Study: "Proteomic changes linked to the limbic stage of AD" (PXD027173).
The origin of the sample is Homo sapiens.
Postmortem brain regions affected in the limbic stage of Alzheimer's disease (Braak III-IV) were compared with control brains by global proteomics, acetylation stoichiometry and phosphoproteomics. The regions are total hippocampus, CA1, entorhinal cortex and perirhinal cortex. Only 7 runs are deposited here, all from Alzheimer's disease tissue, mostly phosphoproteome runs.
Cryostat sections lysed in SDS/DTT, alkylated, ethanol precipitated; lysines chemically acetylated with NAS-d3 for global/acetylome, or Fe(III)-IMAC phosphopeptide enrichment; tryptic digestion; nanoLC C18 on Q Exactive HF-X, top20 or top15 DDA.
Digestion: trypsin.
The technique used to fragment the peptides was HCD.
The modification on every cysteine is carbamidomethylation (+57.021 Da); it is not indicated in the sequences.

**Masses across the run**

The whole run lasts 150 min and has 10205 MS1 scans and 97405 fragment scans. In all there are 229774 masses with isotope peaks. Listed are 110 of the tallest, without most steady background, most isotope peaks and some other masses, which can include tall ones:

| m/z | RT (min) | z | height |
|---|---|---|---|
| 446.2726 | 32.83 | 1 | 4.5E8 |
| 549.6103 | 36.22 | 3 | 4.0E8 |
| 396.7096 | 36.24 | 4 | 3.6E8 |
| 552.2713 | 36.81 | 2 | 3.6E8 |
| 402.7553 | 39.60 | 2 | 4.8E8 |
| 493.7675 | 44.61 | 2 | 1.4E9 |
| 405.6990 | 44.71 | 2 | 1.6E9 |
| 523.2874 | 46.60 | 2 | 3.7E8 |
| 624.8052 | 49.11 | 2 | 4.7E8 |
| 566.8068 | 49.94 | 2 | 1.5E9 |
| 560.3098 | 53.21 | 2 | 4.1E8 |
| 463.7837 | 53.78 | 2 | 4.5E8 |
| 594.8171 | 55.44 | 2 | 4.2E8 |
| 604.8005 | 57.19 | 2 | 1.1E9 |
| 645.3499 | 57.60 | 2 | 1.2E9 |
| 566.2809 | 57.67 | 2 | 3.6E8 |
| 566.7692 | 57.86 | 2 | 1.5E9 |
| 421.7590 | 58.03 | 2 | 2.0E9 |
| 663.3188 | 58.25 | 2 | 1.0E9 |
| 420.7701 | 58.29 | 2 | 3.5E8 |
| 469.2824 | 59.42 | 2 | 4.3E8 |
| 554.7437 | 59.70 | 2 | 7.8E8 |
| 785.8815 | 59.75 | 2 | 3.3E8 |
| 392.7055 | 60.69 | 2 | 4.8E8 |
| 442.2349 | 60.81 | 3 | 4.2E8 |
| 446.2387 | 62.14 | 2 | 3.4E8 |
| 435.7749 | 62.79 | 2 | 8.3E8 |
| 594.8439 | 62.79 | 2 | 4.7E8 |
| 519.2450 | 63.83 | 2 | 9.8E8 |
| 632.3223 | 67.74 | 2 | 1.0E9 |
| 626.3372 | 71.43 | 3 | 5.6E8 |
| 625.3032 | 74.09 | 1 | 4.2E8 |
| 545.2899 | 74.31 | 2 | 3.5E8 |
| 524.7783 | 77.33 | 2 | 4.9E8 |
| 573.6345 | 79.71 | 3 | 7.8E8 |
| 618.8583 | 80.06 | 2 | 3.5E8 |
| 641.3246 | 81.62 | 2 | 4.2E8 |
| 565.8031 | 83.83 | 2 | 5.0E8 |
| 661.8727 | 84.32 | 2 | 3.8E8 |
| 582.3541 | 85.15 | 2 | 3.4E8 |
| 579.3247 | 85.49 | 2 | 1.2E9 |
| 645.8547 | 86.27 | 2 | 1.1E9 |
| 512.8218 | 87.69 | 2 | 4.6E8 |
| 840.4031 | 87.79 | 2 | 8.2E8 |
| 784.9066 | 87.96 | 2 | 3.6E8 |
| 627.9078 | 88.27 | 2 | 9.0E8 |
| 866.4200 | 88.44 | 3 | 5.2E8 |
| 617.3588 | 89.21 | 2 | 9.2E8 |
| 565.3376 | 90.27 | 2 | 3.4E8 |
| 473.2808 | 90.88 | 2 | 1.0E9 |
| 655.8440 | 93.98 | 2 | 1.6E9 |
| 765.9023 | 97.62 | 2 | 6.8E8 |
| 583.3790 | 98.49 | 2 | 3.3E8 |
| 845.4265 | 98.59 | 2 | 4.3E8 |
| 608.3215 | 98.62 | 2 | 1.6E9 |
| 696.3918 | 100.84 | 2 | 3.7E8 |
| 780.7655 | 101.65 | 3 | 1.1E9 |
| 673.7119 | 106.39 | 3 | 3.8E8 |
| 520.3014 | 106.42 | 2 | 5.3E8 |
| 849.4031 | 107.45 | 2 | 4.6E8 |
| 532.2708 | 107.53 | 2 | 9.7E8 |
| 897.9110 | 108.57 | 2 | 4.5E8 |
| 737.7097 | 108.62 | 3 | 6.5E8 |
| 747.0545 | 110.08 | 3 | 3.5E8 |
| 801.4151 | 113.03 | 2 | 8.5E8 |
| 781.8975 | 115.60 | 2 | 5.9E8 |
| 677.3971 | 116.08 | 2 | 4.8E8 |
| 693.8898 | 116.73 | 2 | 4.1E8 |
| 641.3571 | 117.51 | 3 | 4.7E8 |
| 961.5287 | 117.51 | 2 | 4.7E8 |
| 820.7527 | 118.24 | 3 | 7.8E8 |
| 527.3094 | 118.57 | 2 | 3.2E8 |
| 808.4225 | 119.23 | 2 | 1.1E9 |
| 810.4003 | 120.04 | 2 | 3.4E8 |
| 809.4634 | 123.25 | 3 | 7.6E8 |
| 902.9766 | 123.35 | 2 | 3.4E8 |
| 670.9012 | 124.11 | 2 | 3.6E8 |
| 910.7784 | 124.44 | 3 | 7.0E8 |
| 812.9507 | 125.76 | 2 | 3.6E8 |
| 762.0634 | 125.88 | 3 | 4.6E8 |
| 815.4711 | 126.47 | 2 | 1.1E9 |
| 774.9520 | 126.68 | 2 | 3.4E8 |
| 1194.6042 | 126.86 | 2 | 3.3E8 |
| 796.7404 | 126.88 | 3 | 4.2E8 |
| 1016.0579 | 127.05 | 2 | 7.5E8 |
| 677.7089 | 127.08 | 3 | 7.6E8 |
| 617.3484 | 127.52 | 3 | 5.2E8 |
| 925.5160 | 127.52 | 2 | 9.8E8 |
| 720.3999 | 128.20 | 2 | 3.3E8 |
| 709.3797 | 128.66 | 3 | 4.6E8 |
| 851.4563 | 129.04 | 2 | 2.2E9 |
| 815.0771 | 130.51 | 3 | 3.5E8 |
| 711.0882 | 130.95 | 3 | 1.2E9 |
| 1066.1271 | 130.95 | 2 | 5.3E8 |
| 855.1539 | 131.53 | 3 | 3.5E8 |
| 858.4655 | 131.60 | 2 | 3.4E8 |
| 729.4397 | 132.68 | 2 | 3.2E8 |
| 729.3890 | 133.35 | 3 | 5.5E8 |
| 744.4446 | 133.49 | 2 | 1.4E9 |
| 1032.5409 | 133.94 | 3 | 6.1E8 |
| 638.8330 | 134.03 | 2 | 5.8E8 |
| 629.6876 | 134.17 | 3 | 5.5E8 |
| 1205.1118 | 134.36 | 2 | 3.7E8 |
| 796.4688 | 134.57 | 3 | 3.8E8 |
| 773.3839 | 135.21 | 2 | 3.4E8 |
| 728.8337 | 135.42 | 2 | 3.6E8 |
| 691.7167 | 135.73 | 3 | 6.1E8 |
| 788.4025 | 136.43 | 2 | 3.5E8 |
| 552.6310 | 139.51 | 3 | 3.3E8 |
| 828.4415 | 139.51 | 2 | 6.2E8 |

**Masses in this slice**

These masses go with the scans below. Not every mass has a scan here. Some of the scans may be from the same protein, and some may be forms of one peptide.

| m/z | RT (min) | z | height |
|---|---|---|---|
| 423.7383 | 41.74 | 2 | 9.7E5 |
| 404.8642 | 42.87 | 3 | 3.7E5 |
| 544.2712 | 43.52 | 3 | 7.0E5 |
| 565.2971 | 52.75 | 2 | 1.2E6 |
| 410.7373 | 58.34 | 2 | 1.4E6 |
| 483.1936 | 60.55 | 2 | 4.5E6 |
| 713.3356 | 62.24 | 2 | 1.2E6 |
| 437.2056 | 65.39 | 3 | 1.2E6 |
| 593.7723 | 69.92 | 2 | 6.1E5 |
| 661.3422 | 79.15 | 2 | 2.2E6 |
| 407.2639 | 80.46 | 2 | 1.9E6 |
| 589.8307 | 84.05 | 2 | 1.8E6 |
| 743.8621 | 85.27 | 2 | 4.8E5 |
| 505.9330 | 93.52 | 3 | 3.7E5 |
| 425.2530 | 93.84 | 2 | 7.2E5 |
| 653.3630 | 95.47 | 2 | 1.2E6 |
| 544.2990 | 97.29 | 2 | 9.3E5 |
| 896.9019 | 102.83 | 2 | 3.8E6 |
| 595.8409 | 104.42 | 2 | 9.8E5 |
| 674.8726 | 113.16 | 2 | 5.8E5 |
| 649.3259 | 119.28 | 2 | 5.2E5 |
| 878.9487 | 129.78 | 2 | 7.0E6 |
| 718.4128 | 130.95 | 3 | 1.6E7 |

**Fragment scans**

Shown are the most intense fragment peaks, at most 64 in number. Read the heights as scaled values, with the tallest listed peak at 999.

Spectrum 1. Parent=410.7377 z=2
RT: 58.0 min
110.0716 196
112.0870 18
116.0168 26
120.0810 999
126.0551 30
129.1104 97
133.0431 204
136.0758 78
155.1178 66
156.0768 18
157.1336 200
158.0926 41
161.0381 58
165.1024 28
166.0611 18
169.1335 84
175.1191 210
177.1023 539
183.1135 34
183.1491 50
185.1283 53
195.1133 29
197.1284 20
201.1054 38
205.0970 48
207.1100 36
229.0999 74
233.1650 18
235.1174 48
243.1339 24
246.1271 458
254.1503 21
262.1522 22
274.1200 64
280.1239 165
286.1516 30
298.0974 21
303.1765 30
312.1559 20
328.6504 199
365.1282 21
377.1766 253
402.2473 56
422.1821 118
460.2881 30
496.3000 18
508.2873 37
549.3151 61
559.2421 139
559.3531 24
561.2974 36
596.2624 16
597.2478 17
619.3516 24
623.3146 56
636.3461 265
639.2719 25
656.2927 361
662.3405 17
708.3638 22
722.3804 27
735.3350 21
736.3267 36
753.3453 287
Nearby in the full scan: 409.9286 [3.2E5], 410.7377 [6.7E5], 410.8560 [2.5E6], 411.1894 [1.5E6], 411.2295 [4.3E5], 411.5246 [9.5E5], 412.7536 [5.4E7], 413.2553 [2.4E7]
Fragment annotation:
112.0870	imm R-NH3
120.0810	imm F
157.1336	a(2)
158.0926	y(1)-NH3
175.1191	y(1)
185.1283	b(2)
254.1503	b(3)-H2O
286.1516	y(2)-NH3
303.1765	y(2)
402.2473	y(3)
549.3151	y(4)
636.3461	y(5)
Hits: {"ALSFVQR": "firm"}

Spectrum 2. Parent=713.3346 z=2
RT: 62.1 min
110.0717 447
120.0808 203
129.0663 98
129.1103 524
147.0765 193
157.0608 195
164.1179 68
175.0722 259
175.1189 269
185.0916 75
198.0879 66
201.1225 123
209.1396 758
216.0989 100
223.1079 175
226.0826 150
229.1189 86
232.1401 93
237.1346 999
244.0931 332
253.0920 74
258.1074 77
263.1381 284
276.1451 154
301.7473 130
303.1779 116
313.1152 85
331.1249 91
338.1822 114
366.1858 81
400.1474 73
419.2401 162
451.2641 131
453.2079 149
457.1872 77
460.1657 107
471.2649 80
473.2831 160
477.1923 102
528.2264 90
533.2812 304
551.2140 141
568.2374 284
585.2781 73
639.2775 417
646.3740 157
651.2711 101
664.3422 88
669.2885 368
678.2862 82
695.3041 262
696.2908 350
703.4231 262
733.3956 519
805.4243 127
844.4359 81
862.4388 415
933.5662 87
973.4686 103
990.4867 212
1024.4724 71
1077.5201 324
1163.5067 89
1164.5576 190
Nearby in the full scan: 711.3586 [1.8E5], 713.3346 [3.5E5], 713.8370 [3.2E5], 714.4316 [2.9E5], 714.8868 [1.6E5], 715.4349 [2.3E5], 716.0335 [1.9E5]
Fragment annotation:
120.0808	imm F
147.0765	a(2)
157.0608	b(2)-H2O
175.0722	b(2)
244.0931	b(3)-H2O
263.1381	y(2)
331.1249	b(4)-H2O
419.2401	y(3)
471.2649	internal SLNR
533.2812	y(4)
646.3740	y(5)
733.3956	y(6)
844.4359	y(7)-H2O
862.4388	y(7)
973.4686	y(8)-NH3
990.4867	y(8)
1077.5201	y(9)
1163.5067	b(11)
1164.5576	y(10)
Hits: {"SSSSSQESLNRPF": "firm"}

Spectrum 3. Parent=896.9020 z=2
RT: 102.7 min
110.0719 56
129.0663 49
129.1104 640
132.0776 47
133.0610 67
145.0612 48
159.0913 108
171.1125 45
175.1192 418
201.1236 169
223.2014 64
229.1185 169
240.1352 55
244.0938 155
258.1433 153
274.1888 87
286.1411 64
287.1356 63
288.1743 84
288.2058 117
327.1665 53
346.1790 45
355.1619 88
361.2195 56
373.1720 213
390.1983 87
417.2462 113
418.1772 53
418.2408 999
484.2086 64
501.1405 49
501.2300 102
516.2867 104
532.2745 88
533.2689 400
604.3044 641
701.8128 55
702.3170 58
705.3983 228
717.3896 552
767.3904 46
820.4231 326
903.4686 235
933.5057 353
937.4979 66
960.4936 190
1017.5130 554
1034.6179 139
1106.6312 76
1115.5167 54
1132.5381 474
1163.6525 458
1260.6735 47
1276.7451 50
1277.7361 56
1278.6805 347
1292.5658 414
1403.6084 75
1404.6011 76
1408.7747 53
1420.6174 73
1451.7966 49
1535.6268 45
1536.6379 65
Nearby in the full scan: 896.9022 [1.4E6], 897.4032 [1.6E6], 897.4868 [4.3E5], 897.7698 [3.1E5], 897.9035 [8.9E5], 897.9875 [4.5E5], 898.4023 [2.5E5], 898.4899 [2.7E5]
Fragment annotation:
145.0612	b(2)
159.0913	imm W
171.1125	internal GL
175.1192	y(1)
201.1236	internal LD-CO
229.1185	internal LD
240.1352	b(3)-H2O
244.0938	internal DQ
258.1433	b(3)
274.1888	y(2)
286.1411	internal GLD
355.1619	b(4)-H2O
361.2195	y(3)
373.1720	b(4)
418.2408	y(4)
484.2086	b(5)-NH3
501.2300	b(5)
533.2689	y(5)
604.3044	y(6)
701.8128	y(13)-H2O^2+
702.3170	y(13)-H2O^2+ 13C
717.3896	y(7)
903.4686	y(8)
960.4936	y(9)
1017.5130	y(10)
1115.5167	y(11)-NH3
1132.5381	y(11)
1292.5658	y(12)
1403.6084	y(13)-NH3
1404.6011	y(13)-NH3 13C
1420.6174	y(13)
Hits: {"SGLDQCDGGWLADGSVR": "firm"}

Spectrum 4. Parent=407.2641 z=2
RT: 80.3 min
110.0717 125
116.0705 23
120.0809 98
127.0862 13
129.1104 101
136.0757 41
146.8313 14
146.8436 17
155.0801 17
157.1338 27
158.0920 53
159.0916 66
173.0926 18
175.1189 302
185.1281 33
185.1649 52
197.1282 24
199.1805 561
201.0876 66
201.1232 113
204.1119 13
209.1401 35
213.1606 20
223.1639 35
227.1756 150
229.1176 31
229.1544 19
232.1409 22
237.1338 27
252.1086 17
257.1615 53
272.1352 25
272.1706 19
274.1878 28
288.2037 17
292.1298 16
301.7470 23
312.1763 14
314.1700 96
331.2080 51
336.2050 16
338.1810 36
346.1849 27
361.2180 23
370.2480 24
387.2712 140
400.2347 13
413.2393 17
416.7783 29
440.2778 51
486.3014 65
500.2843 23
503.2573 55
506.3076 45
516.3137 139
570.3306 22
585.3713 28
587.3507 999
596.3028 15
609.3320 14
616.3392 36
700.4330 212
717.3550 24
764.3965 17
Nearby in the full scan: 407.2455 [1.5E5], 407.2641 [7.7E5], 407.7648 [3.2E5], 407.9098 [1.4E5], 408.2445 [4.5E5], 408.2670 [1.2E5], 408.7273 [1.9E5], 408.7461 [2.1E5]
Fragment annotation:
157.1338	internal LA-CO
158.0920	y(1)-NH3
173.0926	internal AE-CO
175.1189	y(1)
185.1281	internal LA
185.1649	internal LV-CO
199.1805	a(2)
201.0876	internal AE
213.1606	internal LV
227.1756	b(2)
257.1615	y(2)-NH3
274.1878	y(2)
314.1700	internal LAE
370.2480	y(3)-NH3
387.2712	y(3)
413.2393	internal AELV
516.3137	y(4)
587.3507	y(5)
700.4330	y(6)
Hits: {"LLAELVR": "good"}

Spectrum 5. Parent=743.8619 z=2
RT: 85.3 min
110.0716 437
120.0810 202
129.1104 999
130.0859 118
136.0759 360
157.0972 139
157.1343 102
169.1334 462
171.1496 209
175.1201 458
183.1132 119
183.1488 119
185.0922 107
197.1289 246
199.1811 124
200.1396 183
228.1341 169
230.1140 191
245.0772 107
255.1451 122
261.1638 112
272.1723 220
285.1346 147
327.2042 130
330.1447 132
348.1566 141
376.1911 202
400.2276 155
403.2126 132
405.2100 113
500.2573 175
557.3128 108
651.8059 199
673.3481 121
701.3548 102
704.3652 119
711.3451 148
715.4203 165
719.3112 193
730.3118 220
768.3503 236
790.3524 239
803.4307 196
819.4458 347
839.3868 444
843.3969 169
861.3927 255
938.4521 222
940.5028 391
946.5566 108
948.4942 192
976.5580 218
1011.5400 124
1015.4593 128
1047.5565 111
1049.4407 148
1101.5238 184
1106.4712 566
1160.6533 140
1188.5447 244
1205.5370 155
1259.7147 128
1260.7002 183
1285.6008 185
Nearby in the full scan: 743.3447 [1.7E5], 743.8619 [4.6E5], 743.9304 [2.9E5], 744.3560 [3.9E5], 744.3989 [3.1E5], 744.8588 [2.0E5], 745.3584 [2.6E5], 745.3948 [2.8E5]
Fragment annotation:
157.1343	a(2)
175.1201	y(1)
255.1451	y(2)-NH3
272.1723	y(2)
403.2126	y(3)
651.8059	y(14)^2+
719.3112	y(7)
790.3524	y(8)
861.3927	y(9)
1049.4407	y(11)
1106.4712	y(12)
1205.5370	y(13)
Hits: {"ALPVGGMAAGSGDMPR": "firm"}

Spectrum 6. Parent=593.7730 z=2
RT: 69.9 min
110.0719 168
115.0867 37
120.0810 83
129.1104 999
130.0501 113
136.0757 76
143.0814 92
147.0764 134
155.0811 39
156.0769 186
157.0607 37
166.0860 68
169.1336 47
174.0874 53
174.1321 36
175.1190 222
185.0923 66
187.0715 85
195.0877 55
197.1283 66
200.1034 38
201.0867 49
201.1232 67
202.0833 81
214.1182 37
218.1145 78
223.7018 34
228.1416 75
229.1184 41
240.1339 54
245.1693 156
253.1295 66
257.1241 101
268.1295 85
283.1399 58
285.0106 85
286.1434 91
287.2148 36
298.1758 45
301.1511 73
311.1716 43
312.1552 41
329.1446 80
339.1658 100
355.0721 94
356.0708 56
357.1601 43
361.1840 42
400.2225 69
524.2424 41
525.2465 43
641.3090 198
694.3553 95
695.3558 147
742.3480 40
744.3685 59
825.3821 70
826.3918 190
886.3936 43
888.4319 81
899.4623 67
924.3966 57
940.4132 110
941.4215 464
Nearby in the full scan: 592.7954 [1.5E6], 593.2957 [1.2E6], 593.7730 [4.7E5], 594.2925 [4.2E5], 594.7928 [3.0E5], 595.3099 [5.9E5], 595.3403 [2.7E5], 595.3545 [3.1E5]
Fragment annotation:
110.0719	imm H
156.0769	y(1)
174.0874	a(2)
202.0833	b(2)
257.1241	y(2)
283.1399	b(3)-H2O
301.1511	b(3)
312.1552	y(6)-H2O^2+
641.3090	y(6)
886.3936	y(8)
Hits: {"NSVNMPGMVTH": "firm"}

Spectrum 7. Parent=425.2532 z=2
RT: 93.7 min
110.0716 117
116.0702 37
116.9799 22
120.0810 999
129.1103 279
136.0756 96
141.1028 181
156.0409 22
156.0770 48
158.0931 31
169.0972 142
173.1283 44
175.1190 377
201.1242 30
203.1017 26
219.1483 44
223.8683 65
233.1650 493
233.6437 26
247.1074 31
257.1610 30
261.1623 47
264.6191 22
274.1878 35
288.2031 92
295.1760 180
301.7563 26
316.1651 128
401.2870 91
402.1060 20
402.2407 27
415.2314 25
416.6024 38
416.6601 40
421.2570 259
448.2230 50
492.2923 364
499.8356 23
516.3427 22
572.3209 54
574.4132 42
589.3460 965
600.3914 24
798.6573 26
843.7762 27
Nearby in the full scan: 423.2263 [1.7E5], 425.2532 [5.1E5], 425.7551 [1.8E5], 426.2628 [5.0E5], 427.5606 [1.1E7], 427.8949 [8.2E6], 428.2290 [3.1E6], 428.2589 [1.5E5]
Fragment annotation:
120.0810	imm F
141.1028	internal PA-CO
158.0931	y(1)-NH3
169.0972	internal PA
175.1190	y(1)
233.1650	a(2)
257.1610	y(2)-NH3
261.1623	b(2)
274.1878	y(2)
295.1760	y(5)^2+
316.1651	internal PAF
415.2314	internal PAFV
421.2570	y(3)
492.2923	y(4)
572.3209	y(5)-NH3
589.3460	y(5)
Hits: {"FLPAFVR": "good"}

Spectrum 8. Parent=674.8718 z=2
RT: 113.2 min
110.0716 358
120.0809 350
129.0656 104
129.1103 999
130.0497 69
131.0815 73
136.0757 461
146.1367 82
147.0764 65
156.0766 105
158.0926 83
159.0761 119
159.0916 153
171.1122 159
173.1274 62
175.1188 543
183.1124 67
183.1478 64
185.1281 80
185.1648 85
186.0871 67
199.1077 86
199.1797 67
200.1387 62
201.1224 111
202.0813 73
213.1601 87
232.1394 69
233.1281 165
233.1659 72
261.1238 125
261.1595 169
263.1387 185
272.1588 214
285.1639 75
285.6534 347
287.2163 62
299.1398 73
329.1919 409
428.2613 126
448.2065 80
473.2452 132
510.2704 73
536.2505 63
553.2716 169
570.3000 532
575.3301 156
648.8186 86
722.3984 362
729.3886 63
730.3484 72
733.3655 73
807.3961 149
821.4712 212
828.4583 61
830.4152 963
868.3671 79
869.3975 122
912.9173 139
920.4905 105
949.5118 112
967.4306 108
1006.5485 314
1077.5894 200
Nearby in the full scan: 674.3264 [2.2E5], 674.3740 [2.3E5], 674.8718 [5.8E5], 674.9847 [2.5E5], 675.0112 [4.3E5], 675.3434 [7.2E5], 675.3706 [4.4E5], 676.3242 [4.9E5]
Fragment annotation:
120.0809	imm F
131.0815	a(2)
158.0926	y(1)-NH3
159.0761	b(2)
175.1188	y(1)
232.1394	y(2)
272.1588	b(3)
329.1919	y(3)
428.2613	y(4)
510.2704	b(6)-H2O
575.3301	y(5)
722.3984	y(6)
821.4712	y(7)
949.5118	y(8)
1006.5485	y(9)
1077.5894	y(10)
Hits: {"SALAGQVFFVPGR": "firm"}

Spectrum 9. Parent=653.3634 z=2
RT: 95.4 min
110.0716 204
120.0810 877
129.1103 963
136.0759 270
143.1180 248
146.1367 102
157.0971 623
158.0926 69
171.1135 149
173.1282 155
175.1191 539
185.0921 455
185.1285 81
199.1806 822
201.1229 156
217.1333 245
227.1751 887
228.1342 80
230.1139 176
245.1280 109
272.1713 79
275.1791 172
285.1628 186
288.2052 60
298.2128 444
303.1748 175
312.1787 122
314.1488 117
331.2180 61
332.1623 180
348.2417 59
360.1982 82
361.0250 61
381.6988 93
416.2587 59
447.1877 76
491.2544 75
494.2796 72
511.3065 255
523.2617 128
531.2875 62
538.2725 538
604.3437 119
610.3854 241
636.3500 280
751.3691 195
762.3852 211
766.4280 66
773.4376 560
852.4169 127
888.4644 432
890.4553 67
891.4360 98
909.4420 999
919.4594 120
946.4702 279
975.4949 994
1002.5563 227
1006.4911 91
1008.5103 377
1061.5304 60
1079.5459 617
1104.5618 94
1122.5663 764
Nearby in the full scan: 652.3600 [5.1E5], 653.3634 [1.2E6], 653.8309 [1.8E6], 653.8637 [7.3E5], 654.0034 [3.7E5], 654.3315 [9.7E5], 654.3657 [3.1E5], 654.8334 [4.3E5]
Fragment annotation:
136.0759	imm Y
158.0926	y(1)-NH3
175.1191	y(1)
199.1806	a(2)
227.1751	b(2)
228.1342	internal AVG
298.2128	b(3)
303.1748	y(2)
360.1982	y(3)
523.2617	y(4)
636.3500	y(5)
751.3691	y(6)
852.4169	y(7)
891.4360	y(8)-H2O
909.4420	y(8)
1008.5103	y(9)
1061.5304	y(10)-H2O
1079.5459	y(10)
Hits: {"LLAVGTDLYGQR": "firm"}

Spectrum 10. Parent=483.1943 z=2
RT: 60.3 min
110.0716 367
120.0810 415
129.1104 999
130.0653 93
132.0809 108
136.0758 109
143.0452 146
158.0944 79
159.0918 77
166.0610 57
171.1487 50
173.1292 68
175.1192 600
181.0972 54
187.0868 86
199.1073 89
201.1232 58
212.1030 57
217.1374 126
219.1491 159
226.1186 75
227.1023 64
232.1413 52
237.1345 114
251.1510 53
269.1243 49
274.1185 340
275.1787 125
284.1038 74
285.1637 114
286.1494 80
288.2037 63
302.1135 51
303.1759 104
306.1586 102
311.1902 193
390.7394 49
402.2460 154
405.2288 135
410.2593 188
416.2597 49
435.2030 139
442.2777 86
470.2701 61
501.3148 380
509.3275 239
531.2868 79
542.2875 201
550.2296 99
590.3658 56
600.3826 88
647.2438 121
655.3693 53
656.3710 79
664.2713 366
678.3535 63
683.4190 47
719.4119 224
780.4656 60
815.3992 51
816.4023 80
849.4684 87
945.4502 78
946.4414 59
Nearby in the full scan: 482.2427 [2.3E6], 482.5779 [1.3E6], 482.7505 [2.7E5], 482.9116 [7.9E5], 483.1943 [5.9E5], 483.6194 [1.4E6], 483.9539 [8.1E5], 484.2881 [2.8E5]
Fragment annotation:
158.0944	y(1)-NH3
159.0918	imm W
175.1192	y(1)
274.1185	a(2)
284.1038	b(2)-H2O
286.1494	y(2)-H2O
302.1135	b(2)
435.2030	y(3)
550.2296	y(4)
647.2438	y(5)-NH3
664.2713	y(5)
Hits: {"DWNDMER": "fair"}

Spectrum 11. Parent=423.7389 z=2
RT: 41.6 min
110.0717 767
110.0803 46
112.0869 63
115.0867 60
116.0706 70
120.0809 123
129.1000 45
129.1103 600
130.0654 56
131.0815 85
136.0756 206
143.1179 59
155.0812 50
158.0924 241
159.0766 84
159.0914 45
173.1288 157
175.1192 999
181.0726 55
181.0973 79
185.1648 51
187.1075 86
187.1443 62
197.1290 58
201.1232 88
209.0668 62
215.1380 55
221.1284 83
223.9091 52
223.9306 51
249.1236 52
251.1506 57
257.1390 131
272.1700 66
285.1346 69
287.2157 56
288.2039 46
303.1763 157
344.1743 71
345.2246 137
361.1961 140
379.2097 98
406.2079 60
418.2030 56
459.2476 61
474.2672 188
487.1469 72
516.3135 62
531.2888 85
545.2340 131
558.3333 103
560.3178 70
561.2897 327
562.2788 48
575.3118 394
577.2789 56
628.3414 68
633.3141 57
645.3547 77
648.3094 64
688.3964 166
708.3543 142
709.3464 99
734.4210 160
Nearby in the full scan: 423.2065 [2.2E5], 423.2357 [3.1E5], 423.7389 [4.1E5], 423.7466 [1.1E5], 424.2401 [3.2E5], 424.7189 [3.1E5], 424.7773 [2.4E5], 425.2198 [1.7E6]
Fragment annotation:
112.0869	imm R-NH3
131.0815	a(2)
158.0924	y(1)-NH3
159.0766	b(2)
175.1192	y(1)
345.2246	y(3)
379.2097	y(7)-H2O^2+
474.2672	y(4)
575.3118	y(5)
688.3964	y(6)
Hits: {"ASLTEAVR": "firm"}

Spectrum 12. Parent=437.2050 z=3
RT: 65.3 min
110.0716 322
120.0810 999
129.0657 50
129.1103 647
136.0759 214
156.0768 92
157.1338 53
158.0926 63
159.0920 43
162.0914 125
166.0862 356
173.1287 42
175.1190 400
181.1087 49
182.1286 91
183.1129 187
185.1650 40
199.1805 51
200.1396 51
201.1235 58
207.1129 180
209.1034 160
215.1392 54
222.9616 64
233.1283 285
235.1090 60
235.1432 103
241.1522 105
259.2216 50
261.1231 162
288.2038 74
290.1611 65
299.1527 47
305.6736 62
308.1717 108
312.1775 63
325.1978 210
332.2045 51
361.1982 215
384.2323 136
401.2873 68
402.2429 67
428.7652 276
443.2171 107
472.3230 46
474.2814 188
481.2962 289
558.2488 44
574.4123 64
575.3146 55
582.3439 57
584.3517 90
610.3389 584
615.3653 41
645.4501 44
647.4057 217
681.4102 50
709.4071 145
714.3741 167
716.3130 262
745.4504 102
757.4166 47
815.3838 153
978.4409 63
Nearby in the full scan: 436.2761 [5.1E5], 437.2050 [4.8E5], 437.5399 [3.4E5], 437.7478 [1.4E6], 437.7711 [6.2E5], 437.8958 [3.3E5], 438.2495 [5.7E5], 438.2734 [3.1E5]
Fragment annotation:
110.0716	imm H
120.0810	imm F
136.0759	imm Y
158.0926	y(1)-NH3
175.1190	y(1)
207.1129	a(2)
235.1090	b(2)
312.1775	y(2)
443.2171	y(3)
558.2488	y(4)
716.3130	y(6)
815.3838	y(7)
978.4409	y(8)
Hits: {"FSPYVSADMHR": "firm"}

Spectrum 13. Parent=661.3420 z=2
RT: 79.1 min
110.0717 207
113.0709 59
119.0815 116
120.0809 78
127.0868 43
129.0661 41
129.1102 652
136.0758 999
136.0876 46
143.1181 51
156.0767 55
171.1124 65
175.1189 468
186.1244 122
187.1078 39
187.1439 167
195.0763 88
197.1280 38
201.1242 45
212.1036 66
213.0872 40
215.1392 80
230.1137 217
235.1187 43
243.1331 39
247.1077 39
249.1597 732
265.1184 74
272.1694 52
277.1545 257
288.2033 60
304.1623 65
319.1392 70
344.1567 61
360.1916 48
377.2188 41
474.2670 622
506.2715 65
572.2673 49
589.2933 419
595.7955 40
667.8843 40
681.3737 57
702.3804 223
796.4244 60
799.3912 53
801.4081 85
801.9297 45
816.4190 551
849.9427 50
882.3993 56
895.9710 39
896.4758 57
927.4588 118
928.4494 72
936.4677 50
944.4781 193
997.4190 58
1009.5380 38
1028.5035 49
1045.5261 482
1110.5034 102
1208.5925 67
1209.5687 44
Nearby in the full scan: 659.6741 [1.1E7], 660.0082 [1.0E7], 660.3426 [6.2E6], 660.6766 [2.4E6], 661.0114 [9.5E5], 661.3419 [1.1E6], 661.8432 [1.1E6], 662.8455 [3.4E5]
Fragment annotation:
136.0758	imm Y
143.1181	internal GL-CO
171.1124	internal GL
175.1189	y(1)
212.1036	internal TQ-H2O
215.1392	internal LE-CO
230.1137	internal TQ
243.1331	internal LE
247.1077	internal YT-H2O
249.1597	a(2)
265.1184	internal YT
277.1545	b(2)
304.1623	y(2)
344.1567	internal TQN
360.1916	b(3)-H2O
474.2670	y(4)
572.2673	y(5)-NH3
589.2933	y(5)
595.7955	y(10)-H2O^2+
702.3804	y(6)
799.3912	y(7)-NH3
816.4190	y(7)
927.4588	y(8)-NH3
944.4781	y(8)
1028.5035	y(9)-NH3
1045.5261	y(9)
1208.5925	y(10)
Hits: {"LYTQNIDGLER": "firm"}

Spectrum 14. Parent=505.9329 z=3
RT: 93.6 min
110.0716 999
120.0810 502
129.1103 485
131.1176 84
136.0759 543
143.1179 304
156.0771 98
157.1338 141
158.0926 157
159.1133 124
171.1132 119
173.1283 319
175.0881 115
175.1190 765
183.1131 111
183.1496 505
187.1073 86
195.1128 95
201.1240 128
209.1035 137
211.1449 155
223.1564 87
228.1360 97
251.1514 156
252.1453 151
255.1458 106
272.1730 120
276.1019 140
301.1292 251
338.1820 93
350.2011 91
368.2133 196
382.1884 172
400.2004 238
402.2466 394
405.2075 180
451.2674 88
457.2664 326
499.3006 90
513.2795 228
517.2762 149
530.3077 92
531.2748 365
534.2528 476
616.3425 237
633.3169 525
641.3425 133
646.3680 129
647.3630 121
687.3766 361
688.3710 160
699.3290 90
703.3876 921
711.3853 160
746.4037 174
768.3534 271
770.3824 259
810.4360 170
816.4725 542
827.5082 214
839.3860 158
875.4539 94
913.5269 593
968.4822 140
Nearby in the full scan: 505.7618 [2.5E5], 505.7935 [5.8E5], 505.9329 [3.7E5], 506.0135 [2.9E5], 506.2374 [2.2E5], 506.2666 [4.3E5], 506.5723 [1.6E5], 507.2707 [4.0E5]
Fragment annotation:
110.0716	imm H
136.0759	imm Y
158.0926	y(1)-NH3
175.1190	y(1)
301.1292	b(2)
382.1884	b(3)-H2O
400.2004	b(3)
405.2075	y(3)
513.2795	b(4)
534.2528	y(4)
633.3169	y(5)
641.3425	b(5)
746.4037	y(6)
770.3824	b(6)
875.4539	y(7)
Hits: {"HYVLQELVETER": "firm"}

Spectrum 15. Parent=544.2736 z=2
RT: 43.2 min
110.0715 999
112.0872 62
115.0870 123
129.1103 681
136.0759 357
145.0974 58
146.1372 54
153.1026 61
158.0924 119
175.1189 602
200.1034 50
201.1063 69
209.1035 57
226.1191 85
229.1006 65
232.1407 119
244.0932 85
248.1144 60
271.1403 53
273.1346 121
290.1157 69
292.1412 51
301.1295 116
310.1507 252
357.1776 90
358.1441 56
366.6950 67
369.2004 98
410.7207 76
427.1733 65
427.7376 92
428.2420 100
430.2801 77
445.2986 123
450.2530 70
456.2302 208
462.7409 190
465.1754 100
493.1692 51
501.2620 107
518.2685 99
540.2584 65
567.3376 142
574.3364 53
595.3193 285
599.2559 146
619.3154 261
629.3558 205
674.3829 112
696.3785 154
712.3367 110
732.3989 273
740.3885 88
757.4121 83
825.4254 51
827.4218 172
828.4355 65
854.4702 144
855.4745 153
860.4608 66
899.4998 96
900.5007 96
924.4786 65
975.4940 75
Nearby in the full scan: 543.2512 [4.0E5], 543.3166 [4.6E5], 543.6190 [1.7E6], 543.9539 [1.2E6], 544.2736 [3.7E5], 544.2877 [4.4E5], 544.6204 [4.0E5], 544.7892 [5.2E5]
Fragment annotation:
110.0715	imm H
112.0872	imm R-NH3
136.0759	imm Y
158.0924	y(1)-NH3
175.1189	y(1)
358.1441	b(6)^2+
430.2801	y(4)
462.7409	y(8)^2+
567.3376	y(5)
696.3785	y(6)
827.4218	y(7)
924.4786	y(8)
Hits: {"YPMEHGVVR": "good"}
Another precursor seems to contribute: LDQLTANSAR, charge 2, m/z 544.79; its peaks: b(3) 357.1776, y(5) 518.2685, y(6) 619.3154, y(7) 732.3989, y(8) 860.4608, y(9) 975.4940

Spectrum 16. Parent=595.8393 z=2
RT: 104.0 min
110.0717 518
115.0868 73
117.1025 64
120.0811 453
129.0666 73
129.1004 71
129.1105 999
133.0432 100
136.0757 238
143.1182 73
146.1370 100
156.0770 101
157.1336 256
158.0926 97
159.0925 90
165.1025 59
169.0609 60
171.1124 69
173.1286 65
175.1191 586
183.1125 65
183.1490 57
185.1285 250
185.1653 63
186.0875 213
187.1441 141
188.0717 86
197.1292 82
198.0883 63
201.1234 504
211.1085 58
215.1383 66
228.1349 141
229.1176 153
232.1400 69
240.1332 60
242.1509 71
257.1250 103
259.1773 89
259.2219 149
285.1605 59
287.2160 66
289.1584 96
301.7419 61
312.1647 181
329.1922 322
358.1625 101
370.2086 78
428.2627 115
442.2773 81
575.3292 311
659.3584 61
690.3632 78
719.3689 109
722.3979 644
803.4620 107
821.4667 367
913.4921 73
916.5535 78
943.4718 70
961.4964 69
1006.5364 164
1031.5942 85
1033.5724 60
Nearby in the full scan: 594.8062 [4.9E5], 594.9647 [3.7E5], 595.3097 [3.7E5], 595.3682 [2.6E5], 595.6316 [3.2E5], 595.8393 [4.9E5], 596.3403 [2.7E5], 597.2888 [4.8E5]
Against scan 8, the neutral mass is about 158.07 Da lighter. Recurring here: that scan's y(1), y(2), y(3), y(4), y(5), y(6) and y(7).
Fragment annotation:
120.0811	imm F
157.1336	a(2)
158.0926	y(1)-NH3
175.1191	y(1)
185.1285	b(2)
232.1400	y(2)
242.1509	b(3)
257.1250	internal AGQ
312.1647	y(3)-NH3
329.1922	y(3)
370.2086	b(4)
428.2627	y(4)
575.3292	y(5)
722.3979	y(6)
821.4667	y(7)
Hits: {"LAGQVFFVPGR": "firm"}

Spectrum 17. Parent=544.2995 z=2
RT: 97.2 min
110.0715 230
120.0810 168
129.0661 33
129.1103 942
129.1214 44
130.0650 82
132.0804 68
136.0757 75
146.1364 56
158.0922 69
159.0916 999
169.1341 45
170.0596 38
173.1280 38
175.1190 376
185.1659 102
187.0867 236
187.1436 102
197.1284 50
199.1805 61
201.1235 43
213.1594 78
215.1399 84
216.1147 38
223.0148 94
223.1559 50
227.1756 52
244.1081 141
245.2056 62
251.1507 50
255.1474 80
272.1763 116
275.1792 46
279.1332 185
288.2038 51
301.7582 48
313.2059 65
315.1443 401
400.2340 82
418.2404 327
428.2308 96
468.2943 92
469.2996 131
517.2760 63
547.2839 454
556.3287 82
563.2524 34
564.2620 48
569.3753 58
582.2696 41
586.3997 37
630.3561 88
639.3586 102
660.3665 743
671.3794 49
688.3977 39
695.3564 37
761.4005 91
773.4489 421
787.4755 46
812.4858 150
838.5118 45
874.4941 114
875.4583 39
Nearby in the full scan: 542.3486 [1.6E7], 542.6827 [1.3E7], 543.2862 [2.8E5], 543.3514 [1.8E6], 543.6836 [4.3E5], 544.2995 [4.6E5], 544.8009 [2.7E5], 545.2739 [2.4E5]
Fragment annotation:
129.0661	b(2)
158.0922	y(1)-NH3
159.0916	imm W
175.1190	y(1)
199.1805	internal LL-CO
216.1147	internal GW-CO
227.1756	internal LL
244.1081	internal GW
315.1443	b(3)
400.2340	y(4)-H2O
418.2404	y(4)
428.2308	b(4)
547.2839	y(5)
660.3665	y(6)
773.4489	y(7)
Hits: {"AGWLLEGSVR": "firm"}

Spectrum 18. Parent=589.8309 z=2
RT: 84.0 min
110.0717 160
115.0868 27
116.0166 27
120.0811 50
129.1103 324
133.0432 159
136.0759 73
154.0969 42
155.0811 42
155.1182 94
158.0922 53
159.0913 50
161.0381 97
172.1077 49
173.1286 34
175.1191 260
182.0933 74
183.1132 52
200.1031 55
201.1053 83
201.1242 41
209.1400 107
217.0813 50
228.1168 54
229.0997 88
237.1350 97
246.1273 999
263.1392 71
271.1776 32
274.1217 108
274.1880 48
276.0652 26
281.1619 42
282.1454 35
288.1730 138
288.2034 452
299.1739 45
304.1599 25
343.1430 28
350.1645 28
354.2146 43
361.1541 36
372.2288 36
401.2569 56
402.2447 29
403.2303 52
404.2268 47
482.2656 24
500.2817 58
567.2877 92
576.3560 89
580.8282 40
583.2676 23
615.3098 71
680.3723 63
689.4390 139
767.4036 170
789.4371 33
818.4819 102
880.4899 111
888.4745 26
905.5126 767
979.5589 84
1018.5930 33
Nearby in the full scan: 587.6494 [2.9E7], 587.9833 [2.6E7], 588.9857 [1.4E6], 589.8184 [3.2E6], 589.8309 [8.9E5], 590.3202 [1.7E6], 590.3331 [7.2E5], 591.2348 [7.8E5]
Fragment annotation:
136.0759	imm Y
158.0922	y(1)-NH3
172.1077	a(2)
175.1191	y(1)
182.0933	b(2)-H2O
200.1031	b(2)
271.1776	a(3)
281.1619	b(3)-H2O
282.1454	b(3)-NH3
299.1739	b(3)
404.2268	y(4)
482.2656	b(5)-NH3
567.2877	y(5)
580.8282	prec-H2O^2+
680.3723	y(6)
767.4036	y(7)
880.4899	y(8)
979.5589	y(9)
Hits: {"QAVLSLYATGR": "firm"}

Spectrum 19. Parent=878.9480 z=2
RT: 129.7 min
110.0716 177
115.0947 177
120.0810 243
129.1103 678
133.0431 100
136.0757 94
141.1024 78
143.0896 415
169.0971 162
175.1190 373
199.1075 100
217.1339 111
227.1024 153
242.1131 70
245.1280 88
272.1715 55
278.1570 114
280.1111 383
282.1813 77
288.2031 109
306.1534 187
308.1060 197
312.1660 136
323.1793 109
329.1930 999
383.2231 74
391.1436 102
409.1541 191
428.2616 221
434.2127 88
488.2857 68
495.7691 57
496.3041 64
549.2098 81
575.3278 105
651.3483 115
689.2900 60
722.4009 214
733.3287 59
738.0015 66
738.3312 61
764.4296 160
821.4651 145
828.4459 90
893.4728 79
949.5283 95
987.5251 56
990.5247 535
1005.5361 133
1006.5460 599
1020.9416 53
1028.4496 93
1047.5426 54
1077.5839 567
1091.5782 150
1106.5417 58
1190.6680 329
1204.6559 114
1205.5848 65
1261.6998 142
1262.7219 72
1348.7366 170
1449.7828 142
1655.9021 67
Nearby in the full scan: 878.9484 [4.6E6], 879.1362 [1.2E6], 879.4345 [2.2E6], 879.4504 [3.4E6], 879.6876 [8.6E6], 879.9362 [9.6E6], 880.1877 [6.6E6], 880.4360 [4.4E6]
Against scan 8, this peptide measures about 408.15 Da heavier. Shared peaks include that scan's y(3), y(4), y(5), y(6), y(7), y(8), y(9) and y(10).
Fragment annotation:
120.0810	imm F
133.0431	a(1)
175.1190	y(1)
280.1111	a(2)
308.1060	b(2)
312.1660	y(3)-NH3
329.1930	y(3)
391.1436	b(3)-H2O
409.1541	b(3)
428.2616	y(4)
549.2098	b(5)-H2O
575.3278	y(5)
722.4009	y(6)
733.3287	b(7)-H2O
821.4651	y(7)
949.5283	y(8)
1006.5460	y(9)
1077.5839	y(10)
1190.6680	y(11)
1261.6998	y(12)
1348.7366	y(13)
1449.7828	y(14)
Hits: {"CFTSALAGQVFFVPGR": "firm"}

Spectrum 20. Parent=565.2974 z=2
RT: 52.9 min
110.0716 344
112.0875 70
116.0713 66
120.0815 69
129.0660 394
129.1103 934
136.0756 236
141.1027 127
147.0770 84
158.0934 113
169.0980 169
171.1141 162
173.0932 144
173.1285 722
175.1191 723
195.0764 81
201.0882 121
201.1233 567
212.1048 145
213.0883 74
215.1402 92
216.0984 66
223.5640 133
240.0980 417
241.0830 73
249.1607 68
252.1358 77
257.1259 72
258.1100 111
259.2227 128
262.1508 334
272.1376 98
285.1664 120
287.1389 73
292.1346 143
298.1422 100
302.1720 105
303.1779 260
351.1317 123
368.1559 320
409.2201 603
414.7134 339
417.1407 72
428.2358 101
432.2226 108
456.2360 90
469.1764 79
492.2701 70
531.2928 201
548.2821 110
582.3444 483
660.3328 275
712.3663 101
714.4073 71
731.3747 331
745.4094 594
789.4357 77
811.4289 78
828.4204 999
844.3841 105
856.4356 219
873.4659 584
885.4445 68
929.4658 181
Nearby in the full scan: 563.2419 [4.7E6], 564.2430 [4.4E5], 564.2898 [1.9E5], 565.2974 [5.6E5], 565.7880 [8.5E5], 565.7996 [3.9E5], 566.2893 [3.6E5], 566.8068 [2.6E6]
Fragment annotation:
112.0875	imm R-NH3
158.0934	y(1)-NH3
173.1285	a(2)
175.1191	y(1)
201.1233	b(2)
285.1664	y(2)-H2O
298.1422	internal PAE
302.1720	b(3)
303.1779	y(2)
414.7134	y(7)^2+
432.2226	y(3)
456.2360	y(8)-H2O^2+
531.2928	y(4)
660.3328	y(5)
731.3747	y(6)
828.4204	y(7)
929.4658	y(8)
Hits: {"SLTPAEVEQR": "firm"}

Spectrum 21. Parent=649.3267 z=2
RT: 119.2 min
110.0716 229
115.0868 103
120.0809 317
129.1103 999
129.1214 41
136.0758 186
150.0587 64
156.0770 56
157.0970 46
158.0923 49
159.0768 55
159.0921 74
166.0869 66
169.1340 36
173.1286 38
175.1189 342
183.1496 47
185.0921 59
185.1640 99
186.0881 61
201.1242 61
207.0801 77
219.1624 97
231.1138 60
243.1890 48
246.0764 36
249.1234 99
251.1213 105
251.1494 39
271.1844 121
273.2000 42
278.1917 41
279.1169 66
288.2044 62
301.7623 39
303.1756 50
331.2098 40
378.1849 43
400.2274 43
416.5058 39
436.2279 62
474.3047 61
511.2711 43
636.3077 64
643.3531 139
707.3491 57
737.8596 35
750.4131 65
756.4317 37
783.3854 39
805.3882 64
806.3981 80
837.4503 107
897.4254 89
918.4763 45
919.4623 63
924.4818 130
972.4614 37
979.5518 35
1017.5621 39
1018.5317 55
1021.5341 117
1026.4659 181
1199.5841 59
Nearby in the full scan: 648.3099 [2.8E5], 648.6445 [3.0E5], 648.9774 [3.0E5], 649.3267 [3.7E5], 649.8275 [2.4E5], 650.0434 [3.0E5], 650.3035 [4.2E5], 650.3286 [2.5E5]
Fragment annotation:
120.0809	imm F
158.0923	y(1)-NH3
175.1189	y(1)
249.1234	a(2)
474.3047	y(4)
511.2711	y(9)^2+
750.4131	y(6)
837.4503	y(7)
924.4818	y(8)
1021.5341	y(9)
Hits: {"EFPSSFESLVR": "firm"}

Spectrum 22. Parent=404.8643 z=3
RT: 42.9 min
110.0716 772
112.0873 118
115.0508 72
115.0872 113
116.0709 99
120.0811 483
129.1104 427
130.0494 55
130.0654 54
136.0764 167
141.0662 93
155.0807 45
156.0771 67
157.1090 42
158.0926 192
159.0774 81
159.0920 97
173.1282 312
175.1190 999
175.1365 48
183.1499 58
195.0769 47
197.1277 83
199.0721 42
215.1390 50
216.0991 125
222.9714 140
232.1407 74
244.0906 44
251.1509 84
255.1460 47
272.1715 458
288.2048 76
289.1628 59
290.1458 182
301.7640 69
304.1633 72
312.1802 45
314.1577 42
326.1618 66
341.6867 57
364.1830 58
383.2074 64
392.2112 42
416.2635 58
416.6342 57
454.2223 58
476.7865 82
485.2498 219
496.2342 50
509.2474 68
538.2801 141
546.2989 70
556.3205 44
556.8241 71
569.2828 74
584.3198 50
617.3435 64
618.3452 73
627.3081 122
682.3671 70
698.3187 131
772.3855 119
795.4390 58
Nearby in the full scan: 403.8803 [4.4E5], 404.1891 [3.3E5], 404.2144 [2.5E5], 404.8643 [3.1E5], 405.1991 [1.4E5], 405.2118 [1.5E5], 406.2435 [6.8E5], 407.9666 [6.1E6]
Fragment annotation:
112.0873	imm R-NH3
115.0508	b(2)
157.1090	y(1)-H2O
158.0926	y(1)-NH3
159.0920	imm W
175.1190	y(1)
216.0991	a(3)
244.0906	b(3)
255.1460	y(2)-NH3
272.1715	y(2)
314.1577	y(5)^2+
383.2074	y(3)-H2O
392.2112	y(6)^2+
485.2498	y(7)^2+
569.2828	y(9)-H2O^2+
627.3081	y(5)
Hits: {"GGEWRPEEPR": "firm"}

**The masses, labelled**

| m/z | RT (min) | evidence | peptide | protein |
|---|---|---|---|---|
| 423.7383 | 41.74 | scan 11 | ASLTEAVR | SIRT3 |
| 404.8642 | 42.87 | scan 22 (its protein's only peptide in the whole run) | GGEWRPEEPR | RUFY3 (rests on one peptide) |
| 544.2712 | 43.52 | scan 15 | YPMEHGVVR | ACTR1B |
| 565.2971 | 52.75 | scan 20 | SLTPAEVEQR | SNX17 |
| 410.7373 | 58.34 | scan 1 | ALSFVQR | GPS1 |
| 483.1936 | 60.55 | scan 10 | DWNDMER (uncertain) | ACTR1B (or a close relative), if the peptide is right |
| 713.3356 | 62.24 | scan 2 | SSSSSQESLNRPF | CLASP2 |
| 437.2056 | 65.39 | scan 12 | FSPYVSADMHR | GPS1 |
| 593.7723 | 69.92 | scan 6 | NSVNMPGMVTH | TRIO |
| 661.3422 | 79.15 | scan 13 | LYTQNIDGLER | SIRT3 |
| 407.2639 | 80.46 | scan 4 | LLAELVR | HUWE1 (or a close relative) |
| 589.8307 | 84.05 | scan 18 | QAVLSLYATGR | ACTR1B (or a close relative) |
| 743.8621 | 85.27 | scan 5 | ALPVGGMAAGSGDMPR | TCP11L1 |
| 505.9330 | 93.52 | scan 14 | HYVLQELVETER | TRIO |
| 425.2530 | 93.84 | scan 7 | FLPAFVR | GFOD1 (or a close relative) |
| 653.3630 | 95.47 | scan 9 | LLAVGTDLYGQR | GFOD1 |
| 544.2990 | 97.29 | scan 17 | AGWLLEGSVR | HAPLN2 |
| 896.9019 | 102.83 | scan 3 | SGLDQCDGGWLADGSVR | HAPLN2 |
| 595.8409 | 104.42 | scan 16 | LAGQVFFVPGR | HAPLN2 |
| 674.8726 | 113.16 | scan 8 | SALAGQVFFVPGR | HAPLN2 |
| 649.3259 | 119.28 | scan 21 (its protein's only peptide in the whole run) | EFPSSFESLVR | MOB2 (rests on one peptide) |
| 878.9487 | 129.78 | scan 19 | CFTSALAGQVFFVPGR | HAPLN2 |
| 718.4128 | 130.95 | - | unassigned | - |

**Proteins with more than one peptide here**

- Scans 1 and 12: 2 peptides of COP9 signalosome complex subunit 1 (GPS1, Q13098). These scans cover residues 78-84 and 378-388 of its 491 residues.
- Scans 3, 8, 16, 17 and 19: 5 peptides of Hyaluronan and proteoglycan link protein 2 (HAPLN2, Q9GZV7). These scans cover residues 196-205, 240-255 and 285-301 of its 340 residues.
- Scans 6 and 14: 2 peptides of Triple functional domain protein (TRIO, O75962). These scans cover residues 1091-1101 and 1971-1982 of its 3097 residues.
- Scans 7 and 9: 2 peptides of Glucose-fructose oxidoreductase domain-containing protein 1 (GFOD1, Q9NXC2). These scans cover residues 124-130 and 258-269 of its 390 residues. 1 of the peptides could also come from a close relative.
- Scans 11 and 13: 2 peptides of NAD-dependent protein deacetylase sirtuin-3, mitochondrial (SIRT3, Q9NTG7). These scans cover residues 225-235 and 328-335 of its 399 residues.
- Scans 15 and 18: 2 peptides of Beta-centractin (ACTR1B, P42025). These scans cover residues 73-81 and 142-152 of its 376 residues. 1 of the peptides could also come from a close relative. Scan 10 may belong here too.